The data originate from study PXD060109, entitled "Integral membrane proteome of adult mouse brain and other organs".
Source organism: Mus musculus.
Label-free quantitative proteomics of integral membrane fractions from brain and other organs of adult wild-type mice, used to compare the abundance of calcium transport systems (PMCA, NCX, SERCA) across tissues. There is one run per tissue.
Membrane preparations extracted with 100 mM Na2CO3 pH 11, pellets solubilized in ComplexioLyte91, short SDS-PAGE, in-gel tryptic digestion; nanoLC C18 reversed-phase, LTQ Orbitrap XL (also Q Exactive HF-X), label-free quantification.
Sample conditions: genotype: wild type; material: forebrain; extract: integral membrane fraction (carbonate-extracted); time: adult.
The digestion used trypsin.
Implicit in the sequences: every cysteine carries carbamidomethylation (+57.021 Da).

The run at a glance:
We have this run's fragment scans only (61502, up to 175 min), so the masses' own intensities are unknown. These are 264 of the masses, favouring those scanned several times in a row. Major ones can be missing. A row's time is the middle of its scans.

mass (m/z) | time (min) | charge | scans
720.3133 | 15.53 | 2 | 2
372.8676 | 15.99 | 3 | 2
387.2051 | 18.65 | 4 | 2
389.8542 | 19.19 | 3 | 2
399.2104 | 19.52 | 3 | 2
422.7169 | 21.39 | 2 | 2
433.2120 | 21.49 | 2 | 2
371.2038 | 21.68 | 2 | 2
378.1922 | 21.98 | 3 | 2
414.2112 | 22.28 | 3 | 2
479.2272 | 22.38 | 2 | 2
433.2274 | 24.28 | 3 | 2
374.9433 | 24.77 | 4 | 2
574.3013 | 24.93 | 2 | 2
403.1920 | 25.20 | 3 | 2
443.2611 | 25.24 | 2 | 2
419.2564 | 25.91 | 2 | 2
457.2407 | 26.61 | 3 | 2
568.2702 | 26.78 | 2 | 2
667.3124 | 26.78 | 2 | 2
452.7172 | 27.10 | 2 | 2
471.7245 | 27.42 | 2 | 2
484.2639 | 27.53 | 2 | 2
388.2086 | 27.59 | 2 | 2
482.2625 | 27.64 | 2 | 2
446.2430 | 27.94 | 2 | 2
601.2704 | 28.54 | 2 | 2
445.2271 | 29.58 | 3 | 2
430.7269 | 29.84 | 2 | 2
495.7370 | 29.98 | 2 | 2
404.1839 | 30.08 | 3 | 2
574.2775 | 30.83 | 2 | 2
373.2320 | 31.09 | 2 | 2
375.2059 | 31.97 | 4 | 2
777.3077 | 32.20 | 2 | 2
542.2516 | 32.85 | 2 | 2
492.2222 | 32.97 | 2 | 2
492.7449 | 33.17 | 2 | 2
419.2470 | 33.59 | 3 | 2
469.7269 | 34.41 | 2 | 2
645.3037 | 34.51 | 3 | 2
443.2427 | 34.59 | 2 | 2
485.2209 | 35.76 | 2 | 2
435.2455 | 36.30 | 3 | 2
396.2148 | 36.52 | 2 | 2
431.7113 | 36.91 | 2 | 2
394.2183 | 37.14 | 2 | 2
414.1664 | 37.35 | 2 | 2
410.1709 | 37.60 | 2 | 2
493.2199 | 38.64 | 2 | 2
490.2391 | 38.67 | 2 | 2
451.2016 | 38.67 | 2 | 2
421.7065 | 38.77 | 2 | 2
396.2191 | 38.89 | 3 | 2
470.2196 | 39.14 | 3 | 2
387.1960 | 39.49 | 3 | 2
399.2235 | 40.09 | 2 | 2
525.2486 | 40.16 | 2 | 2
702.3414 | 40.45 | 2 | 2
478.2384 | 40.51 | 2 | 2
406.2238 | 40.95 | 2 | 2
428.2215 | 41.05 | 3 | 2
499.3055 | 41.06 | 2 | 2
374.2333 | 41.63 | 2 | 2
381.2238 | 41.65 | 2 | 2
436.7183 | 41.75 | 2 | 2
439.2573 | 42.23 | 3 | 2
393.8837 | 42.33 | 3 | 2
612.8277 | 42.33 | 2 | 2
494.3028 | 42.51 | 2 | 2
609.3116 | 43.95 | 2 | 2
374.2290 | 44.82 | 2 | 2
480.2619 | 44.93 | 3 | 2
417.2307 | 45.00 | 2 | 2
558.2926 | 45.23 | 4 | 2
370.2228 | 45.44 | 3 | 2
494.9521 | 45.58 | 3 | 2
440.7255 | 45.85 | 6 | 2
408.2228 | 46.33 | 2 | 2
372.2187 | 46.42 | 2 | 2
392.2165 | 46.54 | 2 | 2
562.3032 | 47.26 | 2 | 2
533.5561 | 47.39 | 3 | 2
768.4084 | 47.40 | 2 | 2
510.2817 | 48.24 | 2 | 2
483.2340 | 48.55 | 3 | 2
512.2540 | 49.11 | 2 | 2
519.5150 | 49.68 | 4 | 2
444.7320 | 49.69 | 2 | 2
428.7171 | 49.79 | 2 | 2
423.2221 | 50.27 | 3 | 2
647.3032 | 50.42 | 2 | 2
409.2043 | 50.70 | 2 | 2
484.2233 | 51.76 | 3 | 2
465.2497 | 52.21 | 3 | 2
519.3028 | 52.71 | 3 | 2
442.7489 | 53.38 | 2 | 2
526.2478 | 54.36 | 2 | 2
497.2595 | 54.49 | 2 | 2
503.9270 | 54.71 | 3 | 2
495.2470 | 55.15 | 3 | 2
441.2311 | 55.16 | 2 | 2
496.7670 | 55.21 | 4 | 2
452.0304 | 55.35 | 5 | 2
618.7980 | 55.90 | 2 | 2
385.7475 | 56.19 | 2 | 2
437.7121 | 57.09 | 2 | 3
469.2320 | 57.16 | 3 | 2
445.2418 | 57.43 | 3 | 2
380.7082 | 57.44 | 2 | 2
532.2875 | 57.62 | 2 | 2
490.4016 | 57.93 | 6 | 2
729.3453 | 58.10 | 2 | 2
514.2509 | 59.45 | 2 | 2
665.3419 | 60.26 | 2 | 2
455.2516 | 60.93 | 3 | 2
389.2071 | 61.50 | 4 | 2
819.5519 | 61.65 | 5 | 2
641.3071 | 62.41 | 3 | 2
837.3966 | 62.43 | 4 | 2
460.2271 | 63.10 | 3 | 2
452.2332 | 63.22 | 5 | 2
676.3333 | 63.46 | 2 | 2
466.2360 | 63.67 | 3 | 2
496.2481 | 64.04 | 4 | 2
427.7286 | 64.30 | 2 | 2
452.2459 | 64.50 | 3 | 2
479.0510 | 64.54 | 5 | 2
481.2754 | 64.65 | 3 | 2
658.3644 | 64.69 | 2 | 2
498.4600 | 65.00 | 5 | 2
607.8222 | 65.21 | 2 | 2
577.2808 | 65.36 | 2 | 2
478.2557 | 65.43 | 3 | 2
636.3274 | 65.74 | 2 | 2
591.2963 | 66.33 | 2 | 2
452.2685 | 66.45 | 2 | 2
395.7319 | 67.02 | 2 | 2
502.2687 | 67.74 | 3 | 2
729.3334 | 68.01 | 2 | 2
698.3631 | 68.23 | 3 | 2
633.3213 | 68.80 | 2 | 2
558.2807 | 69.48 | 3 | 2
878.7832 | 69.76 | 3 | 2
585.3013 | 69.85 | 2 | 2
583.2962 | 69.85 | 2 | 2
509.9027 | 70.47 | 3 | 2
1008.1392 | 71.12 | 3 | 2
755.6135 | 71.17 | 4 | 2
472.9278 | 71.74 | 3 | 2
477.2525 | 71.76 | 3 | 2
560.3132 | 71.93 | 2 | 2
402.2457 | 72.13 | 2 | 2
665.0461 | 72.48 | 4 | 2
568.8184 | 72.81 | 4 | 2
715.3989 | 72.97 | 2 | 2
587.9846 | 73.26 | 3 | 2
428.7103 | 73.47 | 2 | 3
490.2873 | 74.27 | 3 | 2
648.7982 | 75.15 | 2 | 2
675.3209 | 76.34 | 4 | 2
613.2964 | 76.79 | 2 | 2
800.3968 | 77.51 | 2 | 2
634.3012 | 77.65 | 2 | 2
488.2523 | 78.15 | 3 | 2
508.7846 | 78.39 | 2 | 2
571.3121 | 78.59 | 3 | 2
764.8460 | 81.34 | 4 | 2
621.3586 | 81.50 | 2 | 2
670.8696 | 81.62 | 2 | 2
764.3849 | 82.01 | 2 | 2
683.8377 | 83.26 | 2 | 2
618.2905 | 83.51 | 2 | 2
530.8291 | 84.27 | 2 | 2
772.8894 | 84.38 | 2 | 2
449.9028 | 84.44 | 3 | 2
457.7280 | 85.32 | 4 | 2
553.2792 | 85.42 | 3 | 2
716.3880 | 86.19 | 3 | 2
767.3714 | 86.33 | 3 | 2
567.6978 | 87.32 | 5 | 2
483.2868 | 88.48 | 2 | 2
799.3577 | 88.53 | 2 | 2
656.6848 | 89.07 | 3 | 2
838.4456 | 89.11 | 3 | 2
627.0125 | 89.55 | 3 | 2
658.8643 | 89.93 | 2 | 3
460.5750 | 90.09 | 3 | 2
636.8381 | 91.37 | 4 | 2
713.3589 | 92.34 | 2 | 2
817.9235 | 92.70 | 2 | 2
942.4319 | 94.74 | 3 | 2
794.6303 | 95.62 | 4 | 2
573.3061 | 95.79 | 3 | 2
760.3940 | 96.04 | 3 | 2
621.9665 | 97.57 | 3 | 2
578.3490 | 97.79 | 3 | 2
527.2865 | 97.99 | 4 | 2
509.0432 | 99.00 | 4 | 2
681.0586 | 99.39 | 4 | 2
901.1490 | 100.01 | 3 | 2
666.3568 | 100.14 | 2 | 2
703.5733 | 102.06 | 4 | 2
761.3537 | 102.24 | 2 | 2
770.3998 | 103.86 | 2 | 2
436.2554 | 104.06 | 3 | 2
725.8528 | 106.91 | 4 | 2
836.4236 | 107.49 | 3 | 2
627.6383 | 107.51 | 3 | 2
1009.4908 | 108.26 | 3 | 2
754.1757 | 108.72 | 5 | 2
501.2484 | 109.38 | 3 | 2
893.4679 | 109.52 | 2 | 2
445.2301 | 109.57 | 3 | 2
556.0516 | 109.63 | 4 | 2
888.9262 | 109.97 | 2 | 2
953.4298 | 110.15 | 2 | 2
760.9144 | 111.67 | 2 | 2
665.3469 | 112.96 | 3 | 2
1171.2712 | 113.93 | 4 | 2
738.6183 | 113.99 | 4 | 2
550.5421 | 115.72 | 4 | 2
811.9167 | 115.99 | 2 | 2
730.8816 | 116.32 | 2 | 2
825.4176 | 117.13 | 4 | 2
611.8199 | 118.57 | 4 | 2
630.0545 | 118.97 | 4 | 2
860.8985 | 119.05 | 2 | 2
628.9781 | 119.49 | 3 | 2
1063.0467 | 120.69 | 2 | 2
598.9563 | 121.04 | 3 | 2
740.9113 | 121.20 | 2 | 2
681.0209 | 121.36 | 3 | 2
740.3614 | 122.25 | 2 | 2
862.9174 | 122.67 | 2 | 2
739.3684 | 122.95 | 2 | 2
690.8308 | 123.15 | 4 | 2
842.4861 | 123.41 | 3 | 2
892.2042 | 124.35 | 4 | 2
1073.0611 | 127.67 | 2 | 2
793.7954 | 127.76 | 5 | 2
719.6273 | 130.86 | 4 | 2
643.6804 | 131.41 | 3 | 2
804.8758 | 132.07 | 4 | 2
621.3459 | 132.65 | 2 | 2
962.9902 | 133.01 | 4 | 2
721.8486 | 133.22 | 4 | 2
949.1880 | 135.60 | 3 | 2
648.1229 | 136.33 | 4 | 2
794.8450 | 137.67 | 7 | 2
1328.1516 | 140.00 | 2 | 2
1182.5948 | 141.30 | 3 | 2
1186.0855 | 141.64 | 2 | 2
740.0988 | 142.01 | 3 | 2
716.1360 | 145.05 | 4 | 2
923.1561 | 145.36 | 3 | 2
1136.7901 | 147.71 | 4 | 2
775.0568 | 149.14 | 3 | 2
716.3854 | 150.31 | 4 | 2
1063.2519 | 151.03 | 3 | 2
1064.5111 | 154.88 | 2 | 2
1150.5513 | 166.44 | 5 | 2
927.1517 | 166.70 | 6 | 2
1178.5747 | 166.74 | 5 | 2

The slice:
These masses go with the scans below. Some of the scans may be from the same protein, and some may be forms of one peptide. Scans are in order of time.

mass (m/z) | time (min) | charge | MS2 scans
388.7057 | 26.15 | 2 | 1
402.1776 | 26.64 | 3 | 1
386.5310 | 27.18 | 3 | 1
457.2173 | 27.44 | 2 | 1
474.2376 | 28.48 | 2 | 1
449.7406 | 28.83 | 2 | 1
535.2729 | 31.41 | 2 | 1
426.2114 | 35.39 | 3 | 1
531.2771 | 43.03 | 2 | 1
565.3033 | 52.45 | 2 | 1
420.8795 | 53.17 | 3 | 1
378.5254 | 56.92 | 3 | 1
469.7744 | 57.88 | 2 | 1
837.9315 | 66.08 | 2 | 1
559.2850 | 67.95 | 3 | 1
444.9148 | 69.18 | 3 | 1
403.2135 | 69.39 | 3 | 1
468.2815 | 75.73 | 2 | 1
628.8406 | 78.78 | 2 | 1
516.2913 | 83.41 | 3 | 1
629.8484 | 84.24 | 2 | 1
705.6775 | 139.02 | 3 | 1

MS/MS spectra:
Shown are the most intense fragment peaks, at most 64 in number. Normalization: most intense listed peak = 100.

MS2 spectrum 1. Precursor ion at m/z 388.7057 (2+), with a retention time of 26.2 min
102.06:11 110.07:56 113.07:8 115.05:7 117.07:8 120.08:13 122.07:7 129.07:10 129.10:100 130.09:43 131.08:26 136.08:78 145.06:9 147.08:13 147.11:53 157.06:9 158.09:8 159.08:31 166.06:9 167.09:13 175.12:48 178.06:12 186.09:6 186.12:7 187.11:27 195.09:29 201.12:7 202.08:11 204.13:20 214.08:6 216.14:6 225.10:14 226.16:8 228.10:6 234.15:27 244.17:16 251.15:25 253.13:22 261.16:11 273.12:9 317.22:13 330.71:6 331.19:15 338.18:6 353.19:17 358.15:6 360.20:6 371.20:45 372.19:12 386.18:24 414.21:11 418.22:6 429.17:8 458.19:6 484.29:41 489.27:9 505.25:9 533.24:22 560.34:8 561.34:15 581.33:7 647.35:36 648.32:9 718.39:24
What each peak is: none
Interpretation: unidentified

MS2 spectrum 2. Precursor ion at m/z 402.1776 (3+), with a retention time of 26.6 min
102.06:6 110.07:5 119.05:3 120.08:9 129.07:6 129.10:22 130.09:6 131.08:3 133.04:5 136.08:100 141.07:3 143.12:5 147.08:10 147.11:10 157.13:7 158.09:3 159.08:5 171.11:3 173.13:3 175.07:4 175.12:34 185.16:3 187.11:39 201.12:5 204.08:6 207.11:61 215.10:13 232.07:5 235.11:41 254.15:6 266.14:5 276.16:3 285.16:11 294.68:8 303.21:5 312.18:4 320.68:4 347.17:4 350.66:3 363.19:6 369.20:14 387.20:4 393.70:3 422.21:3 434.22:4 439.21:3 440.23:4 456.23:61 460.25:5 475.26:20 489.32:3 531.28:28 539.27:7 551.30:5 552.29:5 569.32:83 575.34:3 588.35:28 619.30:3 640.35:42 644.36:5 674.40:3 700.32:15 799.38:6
What each peak is: 175.12 -> y1 +R; 312.18 -> y2 +H; 440.23 -> y3 +Q; 700.32 -> y5 +ME; 350.66 -> y5²⁺; 799.38 -> y6 +V; 175.07 -> b2 +SS; 158.09 -> y1-NH3; 147.08 -> a2; 102.06 -> E immonium; 110.07 -> H immonium; 133.04 -> C(cam) immonium
Interpretation: SSCAVMEQHR (prob. 0.90)
From: Integrin beta-8 (Itgb8, Q0VBD0)

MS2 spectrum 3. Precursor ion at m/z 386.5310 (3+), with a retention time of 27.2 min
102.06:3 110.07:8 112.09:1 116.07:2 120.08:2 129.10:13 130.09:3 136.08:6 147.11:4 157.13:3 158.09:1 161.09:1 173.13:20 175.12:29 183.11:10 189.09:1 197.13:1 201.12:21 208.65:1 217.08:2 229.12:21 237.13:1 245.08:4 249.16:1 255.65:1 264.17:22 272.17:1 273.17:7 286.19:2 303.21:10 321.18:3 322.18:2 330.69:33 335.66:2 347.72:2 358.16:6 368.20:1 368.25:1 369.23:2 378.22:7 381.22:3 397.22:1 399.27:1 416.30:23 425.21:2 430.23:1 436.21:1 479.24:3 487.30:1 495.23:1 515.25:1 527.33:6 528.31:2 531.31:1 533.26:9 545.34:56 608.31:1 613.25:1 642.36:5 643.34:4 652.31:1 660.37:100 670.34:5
What each peak is: 147.11 -> y1 +K; 321.18 -> y3 +SS; 161.09 -> y3²⁺; 533.26 -> y5 +PD; 335.66 -> y6²⁺ +H; 479.24 -> y9²⁺ +STV; 201.12 -> b2 +SL; 129.10 -> y1-H2O; 130.09 -> y1-NH3; 515.25 -> y5-H2O; 652.31 -> y6-H2O; 183.11 -> b2-H2O; 173.13 -> a2; 110.07 -> H immonium
Interpretation: SLSTVHPDSSK (prob. 0.99)
From: Sideroflexin-4 (Sfxn4, Q925N1)

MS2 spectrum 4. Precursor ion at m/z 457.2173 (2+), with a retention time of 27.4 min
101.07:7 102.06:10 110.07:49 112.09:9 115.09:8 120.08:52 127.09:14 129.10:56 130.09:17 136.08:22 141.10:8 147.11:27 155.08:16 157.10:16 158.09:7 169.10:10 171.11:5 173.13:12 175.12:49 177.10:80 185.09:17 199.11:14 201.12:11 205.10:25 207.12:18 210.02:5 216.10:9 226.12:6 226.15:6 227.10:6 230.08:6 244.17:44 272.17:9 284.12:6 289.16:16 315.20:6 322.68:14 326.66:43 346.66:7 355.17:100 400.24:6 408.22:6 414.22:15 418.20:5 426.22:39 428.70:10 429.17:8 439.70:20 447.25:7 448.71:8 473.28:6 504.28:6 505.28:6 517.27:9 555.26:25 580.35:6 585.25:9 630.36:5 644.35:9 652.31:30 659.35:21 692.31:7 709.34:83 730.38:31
What each peak is: 175.12 -> y1 +R; 289.16 -> y2 +N; 426.22 -> y3 +H; 555.26 -> y4 +E; 652.31 -> y5 +P; 326.66 -> y5²⁺; 709.34 -> y6 +G; 355.17 -> y6²⁺; 428.70 -> y7²⁺ +F; 205.10 -> b2 +GF; 158.09 -> y1-NH3; 692.31 -> y6-NH3; 346.66 -> y6-NH3²⁺; 177.10 -> a2; 127.09 -> internal GP-CO; 155.08 -> internal GP; 199.11 -> internal PE-CO; 227.10 -> internal PE; 284.12 -> internal GPE; 102.06 -> E immonium; 110.07 -> H immonium; 112.09 -> R-NH3 immonium; 120.08 -> F immonium
Interpretation: GFGPEHNR (prob. 0.99)
From: OCIA domain-containing protein 2 (Ociad2, Q9D8W7)

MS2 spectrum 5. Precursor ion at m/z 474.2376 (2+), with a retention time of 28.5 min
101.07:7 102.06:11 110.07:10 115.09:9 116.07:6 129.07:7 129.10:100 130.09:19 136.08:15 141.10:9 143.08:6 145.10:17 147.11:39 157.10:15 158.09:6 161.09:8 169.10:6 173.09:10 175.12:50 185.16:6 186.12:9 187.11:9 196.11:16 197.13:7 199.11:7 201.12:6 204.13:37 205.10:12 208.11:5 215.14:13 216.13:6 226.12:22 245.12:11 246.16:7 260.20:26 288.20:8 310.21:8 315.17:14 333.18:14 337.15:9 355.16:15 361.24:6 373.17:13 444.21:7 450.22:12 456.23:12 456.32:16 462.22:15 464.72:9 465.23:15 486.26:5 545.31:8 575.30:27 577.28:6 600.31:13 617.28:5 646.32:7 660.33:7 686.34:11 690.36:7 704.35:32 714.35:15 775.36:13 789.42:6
What each peak is: 147.11 -> y1 +K; 204.13 -> y2 +G; 333.18 -> y3 +E; 462.22 -> y4 +E; 575.30 -> y5 +L; 704.35 -> y6 +E; 373.17 -> b3 +[+27.9949]-SKE; 486.26 -> b4 +L; 129.10 -> y1-H2O; 130.09 -> y1-NH3; 186.12 -> y2-H2O; 187.11 -> y2-NH3; 315.17 -> y3-H2O; 444.21 -> y4-H2O; 686.34 -> y6-H2O; 226.12 -> b2-H2O; 355.16 -> b3-H2O; 216.13 -> a2; 465.23 -> precursor-H2O²⁺; 102.06 -> E immonium
Interpretation: [+27.9949]-SKELEEGK (prob. 0.90)
From: Neural cell adhesion molecule 2 (Ncam2, O35136)

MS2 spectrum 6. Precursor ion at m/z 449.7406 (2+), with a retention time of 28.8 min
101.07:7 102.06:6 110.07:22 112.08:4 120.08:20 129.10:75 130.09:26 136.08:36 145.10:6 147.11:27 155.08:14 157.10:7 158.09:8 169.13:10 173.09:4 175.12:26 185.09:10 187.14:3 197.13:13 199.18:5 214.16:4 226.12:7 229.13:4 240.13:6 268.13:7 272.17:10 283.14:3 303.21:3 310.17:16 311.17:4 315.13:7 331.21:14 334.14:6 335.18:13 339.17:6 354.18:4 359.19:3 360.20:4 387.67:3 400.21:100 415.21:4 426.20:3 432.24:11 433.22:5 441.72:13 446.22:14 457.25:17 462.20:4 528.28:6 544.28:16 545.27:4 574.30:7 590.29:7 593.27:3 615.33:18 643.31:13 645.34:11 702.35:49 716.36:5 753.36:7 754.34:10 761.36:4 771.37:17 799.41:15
What each peak is: 175.12 -> y1 +R; 331.21 -> y3 +GV; 574.30 -> y5 +QD; 645.34 -> y6 +A; 702.35 -> y7 +G; 799.41 -> y8 +P; 400.21 -> y8²⁺; 197.13 -> b2 +VP; 158.09 -> y1-NH3; 169.13 -> a2; 226.12 -> internal PGA; 315.13 -> internal AQD; 354.18 -> internal PGAQ; 101.07 -> Q immonium
Interpretation: VPGAQDGVR (prob. 0.99)
From: Plectin (Plec, Q9QXS1)

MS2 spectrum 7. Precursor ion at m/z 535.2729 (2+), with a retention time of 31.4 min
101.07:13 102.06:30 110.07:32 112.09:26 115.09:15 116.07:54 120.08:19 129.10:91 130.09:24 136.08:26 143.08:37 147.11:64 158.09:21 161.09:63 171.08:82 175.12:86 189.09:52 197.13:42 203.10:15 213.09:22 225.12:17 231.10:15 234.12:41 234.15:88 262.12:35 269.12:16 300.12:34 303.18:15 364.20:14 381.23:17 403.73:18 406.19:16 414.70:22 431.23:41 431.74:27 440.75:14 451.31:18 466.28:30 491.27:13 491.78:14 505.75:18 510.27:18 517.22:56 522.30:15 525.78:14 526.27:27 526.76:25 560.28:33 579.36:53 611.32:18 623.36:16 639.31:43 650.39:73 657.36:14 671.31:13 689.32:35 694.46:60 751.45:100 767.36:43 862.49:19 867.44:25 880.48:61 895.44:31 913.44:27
What each peak is: 175.12 -> y1 +R; 303.18 -> y2 +Q; 431.23 -> y3 +Q; 560.28 -> y4 +E; 689.32 -> y5 +E; 225.12 -> b2 +[-17.0265]-QL; 381.23 -> b3 +R; 510.27 -> b4 +E; 639.31 -> b5 +E; 767.36 -> b6 +Q; 895.44 -> b7 +Q; 158.09 -> y1-NH3; 671.31 -> y5-H2O; 414.70 -> y6-NH3²⁺; 364.20 -> b3-NH3; 197.13 -> a2; 611.32 -> a5; 526.27 -> precursor-H2O²⁺; 526.76 -> precursor-NH3²⁺; 101.07 -> Q immonium; 102.06 -> E immonium; 112.09 -> R-NH3 immonium
Interpretation: [-17.0265]-QLREEQQR (prob. 0.99)
From: Plectin (Plec, Q9QXS1)
Likely interfering peptide: STETALYRK (2+), giving 147.11 -> y1; 189.09 -> b2; 466.28 -> y3; 579.36 -> y4; 650.39 -> y5; 751.45 -> y6; 880.48 -> y7

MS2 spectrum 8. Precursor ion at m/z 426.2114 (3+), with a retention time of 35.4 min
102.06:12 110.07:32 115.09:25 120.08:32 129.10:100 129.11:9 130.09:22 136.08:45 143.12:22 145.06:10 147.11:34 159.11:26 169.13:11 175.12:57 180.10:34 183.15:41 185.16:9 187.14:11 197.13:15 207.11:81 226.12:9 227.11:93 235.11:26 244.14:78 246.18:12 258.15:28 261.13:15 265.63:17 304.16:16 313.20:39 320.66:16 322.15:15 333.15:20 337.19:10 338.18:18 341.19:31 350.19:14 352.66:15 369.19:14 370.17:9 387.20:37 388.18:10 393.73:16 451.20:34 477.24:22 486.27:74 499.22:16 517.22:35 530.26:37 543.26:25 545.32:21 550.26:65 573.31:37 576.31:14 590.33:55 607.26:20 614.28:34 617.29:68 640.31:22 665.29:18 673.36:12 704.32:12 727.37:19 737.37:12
What each peak is: 175.12 -> y1 +R; 322.15 -> y2 +M[+15.9949]; 451.20 -> y3 +E; 550.26 -> y4 +V; 388.18 -> b4; 517.22 -> b5 +E; 614.28 -> b6 +P; 727.37 -> b7 +I; 258.15 -> y2-CH4SO; 387.20 -> y3-CH4SO; 486.27 -> y4-CH4SO; 370.17 -> b4-H2O; 499.22 -> b5-H2O; 145.06 -> a2; 102.06 -> E immonium; 129.11 -> R immonium
Interpretation: DGSKEPIVEM[+15.9949]R (prob. 0.99)
From: Neural cell adhesion molecule 2 (Ncam2, O35136)

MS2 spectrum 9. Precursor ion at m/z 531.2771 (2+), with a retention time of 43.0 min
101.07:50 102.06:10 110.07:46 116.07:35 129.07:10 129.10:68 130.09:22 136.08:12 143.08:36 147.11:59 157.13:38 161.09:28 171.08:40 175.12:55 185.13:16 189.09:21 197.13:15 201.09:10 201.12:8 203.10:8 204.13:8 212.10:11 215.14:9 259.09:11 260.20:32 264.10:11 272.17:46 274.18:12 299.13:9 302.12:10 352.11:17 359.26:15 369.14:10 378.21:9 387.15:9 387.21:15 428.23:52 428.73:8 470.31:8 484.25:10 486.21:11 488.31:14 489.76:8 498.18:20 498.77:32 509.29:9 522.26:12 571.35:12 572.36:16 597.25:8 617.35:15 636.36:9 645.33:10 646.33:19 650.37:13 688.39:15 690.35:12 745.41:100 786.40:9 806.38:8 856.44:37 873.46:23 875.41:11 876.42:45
What each peak is: 147.11 -> y1 +K; 260.20 -> y2 +L; 359.26 -> y3 +V; 488.31 -> y4 +E; 617.35 -> y5 +E; 688.39 -> y6 +A; 745.41 -> y7 +G; 873.46 -> y8 +Q; 189.09 -> b2 +ST; 129.10 -> y1-H2O; 130.09 -> y1-NH3; 856.44 -> y8-NH3; 428.23 -> y8-H2O²⁺; 428.73 -> y8-NH3²⁺; 171.08 -> b2-H2O; 299.13 -> b3-H2O; 161.09 -> a2; 522.26 -> precursor-H2O²⁺; 387.15 -> internal GAEE; 101.07 -> Q immonium; 102.06 -> E immonium
Interpretation: STQGAEEVLK (prob. 0.99)
From: Plectin (Plec, Q9QXS1)

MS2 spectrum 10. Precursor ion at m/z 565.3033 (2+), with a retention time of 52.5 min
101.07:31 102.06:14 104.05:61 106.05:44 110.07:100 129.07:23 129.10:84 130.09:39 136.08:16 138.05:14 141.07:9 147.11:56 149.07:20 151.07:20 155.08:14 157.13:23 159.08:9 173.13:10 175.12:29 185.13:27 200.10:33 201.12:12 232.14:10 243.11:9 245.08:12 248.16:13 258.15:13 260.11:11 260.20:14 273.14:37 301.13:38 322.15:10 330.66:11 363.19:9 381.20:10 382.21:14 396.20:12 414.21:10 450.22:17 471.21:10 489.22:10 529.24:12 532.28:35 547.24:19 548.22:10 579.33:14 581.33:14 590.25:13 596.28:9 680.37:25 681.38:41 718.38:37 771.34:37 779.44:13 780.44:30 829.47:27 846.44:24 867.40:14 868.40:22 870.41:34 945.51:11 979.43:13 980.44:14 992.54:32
What each peak is: 147.11 -> y1 +K; 260.20 -> y2 +I; 829.47 -> y7; 992.54 -> y8 +Y; 301.13 -> b2 +HY; 414.21 -> b3 +L; 529.24 -> b4 +D; 322.15 -> b5²⁺ +N; 771.34 -> b6 +Q; 870.41 -> b7 +V; 129.10 -> y1-H2O; 130.09 -> y1-NH3; 396.20 -> b3-H2O; 273.14 -> a2; 471.21 -> internal LDNQ; 101.07 -> Q immonium; 110.07 -> H immonium; 136.08 -> Y immonium
Interpretation: HYLDNQVIK (prob. 0.99)
From: Sideroflexin-4 (Sfxn4, Q925N1)

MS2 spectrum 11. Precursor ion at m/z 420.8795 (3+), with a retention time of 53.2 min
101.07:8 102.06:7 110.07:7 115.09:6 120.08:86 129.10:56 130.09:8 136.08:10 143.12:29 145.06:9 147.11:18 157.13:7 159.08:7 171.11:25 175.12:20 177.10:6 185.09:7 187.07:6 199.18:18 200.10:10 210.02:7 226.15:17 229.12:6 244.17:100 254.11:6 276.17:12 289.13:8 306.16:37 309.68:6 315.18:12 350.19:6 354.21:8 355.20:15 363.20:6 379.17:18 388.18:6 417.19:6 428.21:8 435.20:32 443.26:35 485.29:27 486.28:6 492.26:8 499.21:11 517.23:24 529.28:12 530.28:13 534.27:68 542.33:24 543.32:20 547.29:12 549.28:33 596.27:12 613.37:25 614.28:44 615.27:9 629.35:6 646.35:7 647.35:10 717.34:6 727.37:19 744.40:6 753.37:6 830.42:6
Against scan 8, the neutral mass is about 16.00 Da lighter. Shared peaks include scan 8's b4, b5, b6, b7 and y1. Moved by the same mass: that scan's y2 to 306.16, y3 to 435.20, y4 to 534.27.
What each peak is: 175.12 -> y1 +R; 306.16 -> y2 +M; 435.20 -> y3 +E; 534.27 -> y4 +V; 647.35 -> y5 +I; 744.40 -> y6 +P; 388.18 -> b4; 517.23 -> b5 +E; 614.28 -> b6 +P; 727.37 -> b7 +I; 289.13 -> y2-NH3; 417.19 -> y3-H2O; 629.35 -> y5-H2O; 315.18 -> y5-H2O²⁺; 499.21 -> b5-H2O; 596.27 -> b6-H2O; 145.06 -> a2; 355.20 -> internal KEP; 102.06 -> E immonium
Interpretation: DGSKEPIVEMR (prob. 0.99)
From: Neural cell adhesion molecule 2 (Ncam2, O35136)
Likely interfering peptide: FKSPSVAVAQPK (3+), giving 147.11 -> y1; 244.17 -> y2; 276.17 -> b2; 363.20 -> b3; 443.26 -> y4; 542.33 -> y5; 547.29 -> b5; 613.37 -> y6; 646.35 -> b6

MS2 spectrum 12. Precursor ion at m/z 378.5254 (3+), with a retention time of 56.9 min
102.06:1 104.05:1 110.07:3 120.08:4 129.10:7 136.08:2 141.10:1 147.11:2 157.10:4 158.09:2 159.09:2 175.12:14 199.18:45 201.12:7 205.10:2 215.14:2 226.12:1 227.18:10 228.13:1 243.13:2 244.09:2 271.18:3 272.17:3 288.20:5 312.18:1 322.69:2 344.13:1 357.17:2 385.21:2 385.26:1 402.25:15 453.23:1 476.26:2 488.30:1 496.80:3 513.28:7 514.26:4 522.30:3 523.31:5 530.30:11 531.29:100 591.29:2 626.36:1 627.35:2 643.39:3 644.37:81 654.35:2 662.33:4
What each peak is: 175.12 -> y1 +R; 288.20 -> y2 +I; 476.26 -> y4 +GM; 591.29 -> y5 +D; 662.33 -> y6 +A; 453.23 -> y8²⁺ +DK; 158.09 -> y1-NH3; 271.18 -> y2-NH3; 201.12 -> a2; 104.05 -> M immonium
Interpretation: DLDKADGMIR (prob. 0.90)
From: Plectin (Plec, Q9QXS1)

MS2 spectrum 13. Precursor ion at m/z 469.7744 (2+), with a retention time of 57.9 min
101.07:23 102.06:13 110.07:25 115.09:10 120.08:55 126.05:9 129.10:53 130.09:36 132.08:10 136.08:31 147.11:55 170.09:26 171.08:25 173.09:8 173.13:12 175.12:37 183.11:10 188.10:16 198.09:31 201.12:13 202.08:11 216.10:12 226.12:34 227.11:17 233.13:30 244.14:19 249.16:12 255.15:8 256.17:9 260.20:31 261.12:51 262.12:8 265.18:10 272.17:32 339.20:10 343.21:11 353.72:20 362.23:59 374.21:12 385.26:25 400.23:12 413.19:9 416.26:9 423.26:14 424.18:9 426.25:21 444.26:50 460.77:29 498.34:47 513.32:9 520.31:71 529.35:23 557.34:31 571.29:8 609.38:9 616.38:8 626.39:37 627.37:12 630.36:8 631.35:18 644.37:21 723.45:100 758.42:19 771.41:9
What each peak is: 175.12 -> y1 +R; 272.17 -> y2 +P; 385.26 -> y3 +L; 498.34 -> y4 +L; 723.45 -> y6 +PQ; 362.23 -> y6²⁺; 216.10 -> b2 +QS; 255.15 -> y2-NH3; 609.38 -> y5-NH3; 353.72 -> y6-NH3²⁺; 198.09 -> b2-H2O; 424.18 -> b4-NH3; 101.07 -> a1; 188.10 -> a2; 460.77 -> precursor-H2O²⁺; 339.20 -> internal PQL
Interpretation: QSPQLLPR (prob. 0.99)
From: Metaxin (Mtx3, D3YTP3)
Likely interfering peptide: SRVTLSNQPYIK (3+), giving 147.11 -> y1; 244.14 -> b2; 260.20 -> y2; 343.21 -> b3; 423.26 -> y3; 444.26 -> b4; 520.31 -> y4; 557.34 -> b5; 644.37 -> b6; 758.42 -> b7

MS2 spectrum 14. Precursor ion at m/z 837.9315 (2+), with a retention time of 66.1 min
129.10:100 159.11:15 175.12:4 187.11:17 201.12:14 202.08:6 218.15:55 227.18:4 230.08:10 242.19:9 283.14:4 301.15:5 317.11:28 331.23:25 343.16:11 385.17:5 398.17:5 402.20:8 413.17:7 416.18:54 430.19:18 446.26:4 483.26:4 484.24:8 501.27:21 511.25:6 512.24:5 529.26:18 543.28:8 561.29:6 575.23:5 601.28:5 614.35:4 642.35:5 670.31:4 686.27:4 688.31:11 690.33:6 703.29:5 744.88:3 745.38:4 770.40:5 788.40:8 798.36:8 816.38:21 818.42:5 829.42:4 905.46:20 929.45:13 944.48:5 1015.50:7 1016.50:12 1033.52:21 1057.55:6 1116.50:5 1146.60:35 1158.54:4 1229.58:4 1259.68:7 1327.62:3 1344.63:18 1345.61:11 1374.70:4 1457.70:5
What each peak is: 218.15 -> y2 +KA; 331.23 -> y3 +I; 446.26 -> y4 +D; 561.29 -> y5 +D; 690.33 -> y6 +E; 818.42 -> y7 +K; 905.46 -> y8 +S; 1033.52 -> y9 +Q; 1146.60 -> y10 +I; 1259.68 -> y11 +I; 1374.70 -> y12 +D; 744.88 -> y13²⁺ +N; 788.40 -> y14²⁺ +S; 187.11 -> b2 +VS; 301.15 -> b3 +N; 416.18 -> b4 +D; 529.26 -> b5 +I; 642.35 -> b6 +I; 770.40 -> b7 +Q; 1229.58 -> b11; 1344.63 -> b12 +D; 1457.70 -> b13 +I; 201.12 -> y2-NH3; 543.28 -> y5-H2O; 1015.50 -> y9-H2O; 1016.50 -> y9-NH3; 283.14 -> b3-H2O; 398.17 -> b4-H2O; 511.25 -> b5-H2O; 159.11 -> a2; 501.27 -> a5; 614.35 -> a6; 829.42 -> precursor-NH3²⁺; 202.08 -> internal SN; 227.18 -> internal II; 230.08 -> internal ND; 242.19 -> internal IK; 317.11 -> internal SND; 343.16 -> internal NDI; 430.19 -> internal SNDI; 745.38 -> y13²⁺ M+1
Interpretation: VSNDIIQSKEDDIKA (prob. 0.99)
From: Neural cell adhesion molecule 2 (Ncam2, O35136)

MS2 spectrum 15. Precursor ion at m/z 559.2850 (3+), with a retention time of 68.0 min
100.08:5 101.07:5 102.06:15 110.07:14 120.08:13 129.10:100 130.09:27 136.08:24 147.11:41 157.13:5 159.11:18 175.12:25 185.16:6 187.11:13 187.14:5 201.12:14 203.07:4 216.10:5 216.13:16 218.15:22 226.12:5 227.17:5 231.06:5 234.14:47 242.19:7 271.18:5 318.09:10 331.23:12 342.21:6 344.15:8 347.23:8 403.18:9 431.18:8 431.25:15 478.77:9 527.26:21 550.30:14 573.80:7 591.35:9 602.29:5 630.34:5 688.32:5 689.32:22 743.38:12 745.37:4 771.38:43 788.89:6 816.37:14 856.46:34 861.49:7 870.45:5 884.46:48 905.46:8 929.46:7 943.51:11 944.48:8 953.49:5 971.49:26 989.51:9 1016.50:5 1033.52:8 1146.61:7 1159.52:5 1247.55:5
Relative to scan 14, the neutral mass is about 0.98 Da heavier. The peaks in common include scan 14's b2, y2, y3, y8, y9 and y10. Moved by the same mass, divided by the ion's charge: that scan's y13²⁺ to 745.37, y14²⁺ to 788.89.
What each peak is: 218.15 -> y2 +KA; 331.23 -> y3 +I; 905.46 -> y8; 1033.52 -> y9 +Q; 1146.61 -> y10 +I; 573.80 -> y10²⁺; 630.34 -> y11²⁺ +I; 745.37 -> y13²⁺ +N[+0.9840]D; 788.89 -> y14²⁺ +S; 187.11 -> b2 +VS; 201.12 -> y2-NH3; 159.11 -> a2; 101.07 -> Q immonium; 102.06 -> E immonium
Interpretation: VSN[+0.9840]DIIQSKEDDIKA (prob. 0.95)
From: Neural cell adhesion molecule 2 (Ncam2, O35136)

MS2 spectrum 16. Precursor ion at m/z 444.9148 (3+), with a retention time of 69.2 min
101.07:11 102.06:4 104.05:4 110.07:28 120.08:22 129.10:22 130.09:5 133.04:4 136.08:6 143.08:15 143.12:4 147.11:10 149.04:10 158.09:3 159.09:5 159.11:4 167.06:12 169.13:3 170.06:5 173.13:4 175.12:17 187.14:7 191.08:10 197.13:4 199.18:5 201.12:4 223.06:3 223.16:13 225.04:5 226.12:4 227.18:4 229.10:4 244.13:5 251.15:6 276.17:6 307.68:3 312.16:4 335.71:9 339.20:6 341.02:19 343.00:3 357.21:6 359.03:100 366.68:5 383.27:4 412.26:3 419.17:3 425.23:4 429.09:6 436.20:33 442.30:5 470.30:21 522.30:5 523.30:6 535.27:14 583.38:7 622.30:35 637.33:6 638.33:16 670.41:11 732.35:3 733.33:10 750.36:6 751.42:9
What each peak is: 175.12 -> y1 +R; 276.17 -> y2 +T; 436.20 -> y3 +C; 535.27 -> y4 +V; 622.30 -> y5 +S; 750.36 -> y6 +Q; 244.13 -> b2 +DK; 357.21 -> b3 +L; 470.30 -> b4 +I; 583.38 -> b5 +L; 158.09 -> y1-NH3; 419.17 -> y3-NH3; 732.35 -> y6-H2O; 733.33 -> y6-NH3; 366.68 -> y6-H2O²⁺; 226.12 -> b2-H2O; 339.20 -> b3-H2O; 442.30 -> a4; 101.07 -> Q immonium; 133.04 -> C(cam) immonium
Interpretation: DKLILQSVCTR (prob. 0.99)
From: Integrin beta-8 (Itgb8, Q0VBD0)

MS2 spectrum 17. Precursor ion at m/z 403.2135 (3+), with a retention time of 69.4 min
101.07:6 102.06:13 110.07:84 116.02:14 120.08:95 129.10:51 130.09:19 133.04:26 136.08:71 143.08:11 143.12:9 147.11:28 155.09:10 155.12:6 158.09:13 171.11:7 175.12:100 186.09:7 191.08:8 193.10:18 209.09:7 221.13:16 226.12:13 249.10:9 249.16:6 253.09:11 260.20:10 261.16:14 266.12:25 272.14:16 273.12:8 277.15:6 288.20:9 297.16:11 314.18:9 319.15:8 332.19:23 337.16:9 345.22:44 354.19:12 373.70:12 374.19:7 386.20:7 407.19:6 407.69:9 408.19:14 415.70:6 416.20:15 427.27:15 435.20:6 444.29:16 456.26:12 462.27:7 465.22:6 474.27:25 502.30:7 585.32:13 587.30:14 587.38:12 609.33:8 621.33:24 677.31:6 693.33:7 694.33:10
What each peak is: 175.12 -> y1 +R; 288.20 -> y2 +L; 345.22 -> y3 +G; 474.27 -> y4 +E; 621.33 -> y5 +F; 314.18 -> b3 +KGQ; 427.27 -> b4 +L; 587.30 -> b5 +C; 158.09 -> y1-NH3; 456.26 -> y4-H2O; 297.16 -> b3-NH3; 101.07 -> Q immonium; 102.06 -> E immonium; 120.08 -> F immonium; 133.04 -> C(cam) immonium
Interpretation: KGQLCFEGLR (prob. 0.99)
From: Plectin (Plec, Q9QXS1)
Likely interfering peptide: HQAQIDHYLGLANK (4+), giving 147.11 -> y1; 261.16 -> y2; 266.12 -> b2; 332.19 -> y3; 337.16 -> b3; 465.22 -> b4; 502.30 -> y5; 693.33 -> b6

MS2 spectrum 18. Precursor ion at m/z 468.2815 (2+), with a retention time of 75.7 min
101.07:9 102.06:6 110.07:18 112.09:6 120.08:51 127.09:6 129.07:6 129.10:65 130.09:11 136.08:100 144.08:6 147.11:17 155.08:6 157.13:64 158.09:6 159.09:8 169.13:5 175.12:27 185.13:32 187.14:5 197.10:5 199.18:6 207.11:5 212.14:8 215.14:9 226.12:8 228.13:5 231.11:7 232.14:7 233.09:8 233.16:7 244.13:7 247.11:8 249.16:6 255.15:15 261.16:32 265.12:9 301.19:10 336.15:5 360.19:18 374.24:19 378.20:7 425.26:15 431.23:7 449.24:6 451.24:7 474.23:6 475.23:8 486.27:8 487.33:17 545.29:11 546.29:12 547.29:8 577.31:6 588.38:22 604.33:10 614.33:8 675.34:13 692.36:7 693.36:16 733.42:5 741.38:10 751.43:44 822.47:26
What each peak is: 147.11 -> y1 +K; 261.16 -> y2 +N; 374.24 -> y3 +L; 487.33 -> y4 +L; 588.38 -> y5 +T; 751.43 -> y6 +Y; 822.47 -> y7 +A; 185.13 -> b2 +LA; 449.24 -> b4 +YT; 129.10 -> y1-H2O; 130.09 -> y1-NH3; 244.13 -> y2-NH3; 431.23 -> b4-H2O; 157.13 -> a2; 187.14 -> internal TL-CO; 215.14 -> internal TL; 228.13 -> internal LN; 247.11 -> internal YT-H2O; 265.12 -> internal YT; 336.15 -> internal AYT; 360.19 -> internal YTL-H2O; 378.20 -> internal YTL; 136.08 -> Y immonium
Interpretation: LAYTLLNK (prob. 0.99)
From: Disco-interacting protein 2 homolog B (Dip2b, Q3UH60) (or a close relative)

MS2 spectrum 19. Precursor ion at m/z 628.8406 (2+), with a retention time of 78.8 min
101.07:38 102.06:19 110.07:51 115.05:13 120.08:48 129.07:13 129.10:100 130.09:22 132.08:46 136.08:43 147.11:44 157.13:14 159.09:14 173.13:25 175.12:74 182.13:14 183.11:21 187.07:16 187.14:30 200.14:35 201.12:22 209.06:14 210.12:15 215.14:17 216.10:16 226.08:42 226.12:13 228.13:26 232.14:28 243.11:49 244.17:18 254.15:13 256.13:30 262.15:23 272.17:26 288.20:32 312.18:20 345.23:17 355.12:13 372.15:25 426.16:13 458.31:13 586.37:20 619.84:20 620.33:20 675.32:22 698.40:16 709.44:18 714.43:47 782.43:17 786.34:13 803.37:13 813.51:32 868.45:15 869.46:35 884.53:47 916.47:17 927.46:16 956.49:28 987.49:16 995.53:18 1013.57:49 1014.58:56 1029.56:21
What each peak is: 147.11 -> y1 +K; 675.32 -> y5; 803.37 -> y6 +Q; 916.47 -> y7 +L; 228.13 -> b2 +QV; 129.10 -> y1-H2O; 130.09 -> y1-NH3; 210.12 -> b2-H2O; 101.07 -> a1; 200.14 -> a2; 619.84 -> precursor-H2O²⁺; 620.33 -> precursor-NH3²⁺; 159.09 -> W immonium
Interpretation: QVILQWNNNK (prob. 0.95)
From: Integrin beta-8 (Itgb8, Q0VBD0)
Likely interfering peptide: NQEAVQQLLGR (2+), giving 175.12 -> y1; 232.14 -> y2; 243.11 -> b2; 345.23 -> y3; 372.15 -> b3; 458.31 -> y4; 586.37 -> y5; 714.43 -> y6; 884.53 -> y8; 1013.57 -> y9

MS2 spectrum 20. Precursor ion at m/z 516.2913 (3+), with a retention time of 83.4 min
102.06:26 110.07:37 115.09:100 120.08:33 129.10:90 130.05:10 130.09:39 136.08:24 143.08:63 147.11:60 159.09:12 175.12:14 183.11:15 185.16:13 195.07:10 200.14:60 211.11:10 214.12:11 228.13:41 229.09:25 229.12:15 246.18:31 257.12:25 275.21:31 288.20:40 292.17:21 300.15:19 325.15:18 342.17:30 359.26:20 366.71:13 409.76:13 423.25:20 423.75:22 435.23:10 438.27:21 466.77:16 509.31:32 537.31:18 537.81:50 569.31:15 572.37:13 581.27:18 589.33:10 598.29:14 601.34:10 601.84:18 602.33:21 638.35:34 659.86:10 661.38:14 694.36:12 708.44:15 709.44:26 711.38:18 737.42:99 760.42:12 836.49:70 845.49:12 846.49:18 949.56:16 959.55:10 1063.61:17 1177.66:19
What each peak is: 147.11 -> y1 +K; 275.21 -> y2 +K; 438.27 -> y3 +Y; 509.31 -> y4 +A; 638.35 -> y5 +E; 737.42 -> y6 +V; 836.49 -> y7 +V; 949.56 -> y8 +L; 1063.61 -> y9 +N; 1177.66 -> y10 +N; 589.33 -> y10²⁺; 143.08 -> b2 +AA; 257.12 -> b3 +N; 598.29 -> b6 +LNN; 711.38 -> b7 +L; 129.10 -> y1-H2O; 130.09 -> y1-NH3; 466.77 -> y8-NH3²⁺; 581.27 -> b6-NH3; 694.36 -> b7-NH3; 115.09 -> a2; 200.14 -> internal NL-CO; 228.13 -> internal NL; 229.09 -> internal NN; 292.17 -> internal YK; 300.15 -> internal VEA; 342.17 -> internal NLN; 102.06 -> E immonium; 136.08 -> Y immonium
Interpretation: AANLNNLVVEAYKK (prob. 0.99)
From: Integrin beta-8 (Itgb8, Q0VBD0)
Likely interfering peptide: LERPVIHIDQTGENVIVK (4+), giving 246.18 -> y2; 359.26 -> y3; 572.37 -> y5; 708.44 -> b6; 845.49 -> b7

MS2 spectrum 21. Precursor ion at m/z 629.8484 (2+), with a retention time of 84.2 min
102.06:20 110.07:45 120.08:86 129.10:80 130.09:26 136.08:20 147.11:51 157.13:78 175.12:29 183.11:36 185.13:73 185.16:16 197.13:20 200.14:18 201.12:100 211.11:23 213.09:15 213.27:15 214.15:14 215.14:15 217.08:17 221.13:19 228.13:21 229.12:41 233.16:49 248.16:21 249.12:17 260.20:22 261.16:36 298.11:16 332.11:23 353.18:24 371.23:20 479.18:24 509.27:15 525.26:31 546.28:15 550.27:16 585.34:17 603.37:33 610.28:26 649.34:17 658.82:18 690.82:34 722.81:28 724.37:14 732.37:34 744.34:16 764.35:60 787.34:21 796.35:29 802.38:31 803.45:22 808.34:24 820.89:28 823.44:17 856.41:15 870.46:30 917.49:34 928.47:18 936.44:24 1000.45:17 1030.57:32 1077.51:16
What each peak is: 147.11 -> y1 +K; 260.20 -> y2 +I; 603.37 -> y5 +TIE; 803.45 -> y7 +AE; 917.49 -> y8 +N; 1030.57 -> y9 +L; 229.12 -> b2 +EV; 870.46 -> b8; 129.10 -> y1-H2O; 130.09 -> y1-NH3; 371.23 -> y3-H2O; 211.11 -> b2-H2O; 509.27 -> b5-H2O; 102.06 -> a1; 201.12 -> a2
Interpretation: EVLNAETIEIK (prob. 0.99)
From: Neural cell adhesion molecule 2 (Ncam2, O35136)

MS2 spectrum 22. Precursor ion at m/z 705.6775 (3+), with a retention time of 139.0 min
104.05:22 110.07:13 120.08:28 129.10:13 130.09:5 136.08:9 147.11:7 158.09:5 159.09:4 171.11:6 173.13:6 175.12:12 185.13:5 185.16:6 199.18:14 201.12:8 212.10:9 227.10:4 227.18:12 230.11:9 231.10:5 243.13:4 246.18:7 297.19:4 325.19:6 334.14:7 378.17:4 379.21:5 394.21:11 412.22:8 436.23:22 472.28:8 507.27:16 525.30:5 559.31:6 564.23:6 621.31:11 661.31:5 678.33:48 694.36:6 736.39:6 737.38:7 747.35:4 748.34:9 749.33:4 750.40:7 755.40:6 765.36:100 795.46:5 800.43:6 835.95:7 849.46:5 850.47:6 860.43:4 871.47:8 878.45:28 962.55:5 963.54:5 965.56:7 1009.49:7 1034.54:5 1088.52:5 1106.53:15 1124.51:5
What each peak is: 175.12 -> y1 +R; 379.21 -> y3 +GF; 436.23 -> y4 +G; 507.27 -> y5 +A; 621.31 -> y6 +N; 678.33 -> y7 +G; 765.36 -> y8 +S; 878.45 -> y9 +L; 1009.49 -> y10 +M; 1124.51 -> y11 +D; 230.11 -> b3 +AGT; 1106.53 -> b11; 158.09 -> y1-NH3; 661.31 -> y7-NH3; 747.35 -> y8-H2O; 748.34 -> y8-NH3; 860.43 -> y9-H2O; 212.10 -> b3-H2O; 325.19 -> b4-H2O; 412.22 -> b5-H2O; 525.30 -> b6-H2O; 755.40 -> b8-H2O; 1088.52 -> b11-H2O; 173.13 -> internal LS-CO; 201.12 -> internal LS; 231.10 -> internal TE; 334.14 -> internal FAD; 378.17 -> internal TEF; 104.05 -> M immonium; 120.08 -> F immonium
Interpretation: AGTLSITEFADMLSGNAGGFR (prob. 0.99)
From: Plectin (Plec, Q9QXS1)

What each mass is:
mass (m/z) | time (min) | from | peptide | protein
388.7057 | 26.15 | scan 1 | unassigned | -
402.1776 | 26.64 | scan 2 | SSCAVMEQHR | Itgb8
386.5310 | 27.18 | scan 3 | SLSTVHPDSSK | Sfxn4
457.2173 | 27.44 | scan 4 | GFGPEHNR | Ociad2
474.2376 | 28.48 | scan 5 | [+27.9949]-SKELEEGK | Ncam2
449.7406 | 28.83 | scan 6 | VPGAQDGVR | Plec
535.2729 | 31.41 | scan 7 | [-17.0265]-QLREEQQR | Plec
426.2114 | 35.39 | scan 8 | DGSKEPIVEM[+15.9949]R | Ncam2
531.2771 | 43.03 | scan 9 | STQGAEEVLK | Plec
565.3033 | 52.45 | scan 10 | HYLDNQVIK | Sfxn4
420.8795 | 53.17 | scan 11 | DGSKEPIVEMR | Ncam2
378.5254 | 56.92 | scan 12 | DLDKADGMIR | Plec
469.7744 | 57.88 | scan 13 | QSPQLLPR | Mtx3
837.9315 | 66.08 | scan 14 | VSNDIIQSKEDDIKA | Ncam2
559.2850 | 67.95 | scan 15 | VSN[+0.9840]DIIQSKEDDIKA | Ncam2
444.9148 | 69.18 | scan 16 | DKLILQSVCTR | Itgb8
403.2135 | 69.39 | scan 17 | KGQLCFEGLR | Plec
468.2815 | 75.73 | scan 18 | LAYTLLNK | Dip2b (or a close relative)
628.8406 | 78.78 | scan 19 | QVILQWNNNK | Itgb8
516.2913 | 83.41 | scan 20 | AANLNNLVVEAYKK | Itgb8
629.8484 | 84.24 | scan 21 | EVLNAETIEIK | Ncam2
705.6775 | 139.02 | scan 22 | AGTLSITEFADMLSGNAGGFR | Plec

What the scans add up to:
- Scans 2, 16, 19 and 20: 4 peptides of Integrin beta-8 (Itgb8, Q0VBD0). These scans cover residues 370-383, 658-667, 704-713 and 728-738 of its 767 residues.
- Scans 3 and 10: 2 peptides of Sideroflexin-4 (Sfxn4, Q925N1). These scans cover residues 54-62 and 68-78 of its 313 residues.
- Scans 5, 8, 11, 14, 15 and 21: 4 peptides of Neural cell adhesion molecule 2 (Ncam2, O35136). These scans cover residues 750-757, 763-773 and 812-837 of its 837 residues.
- Scans 6, 7, 9, 12, 17 and 22: 6 peptides of Plectin (Plec, Q9QXS1). These scans cover residues 413-421, 589-598, 1242-1251, 2674-2681, 3113-3122 and 4368-4388 of its 4691 residues.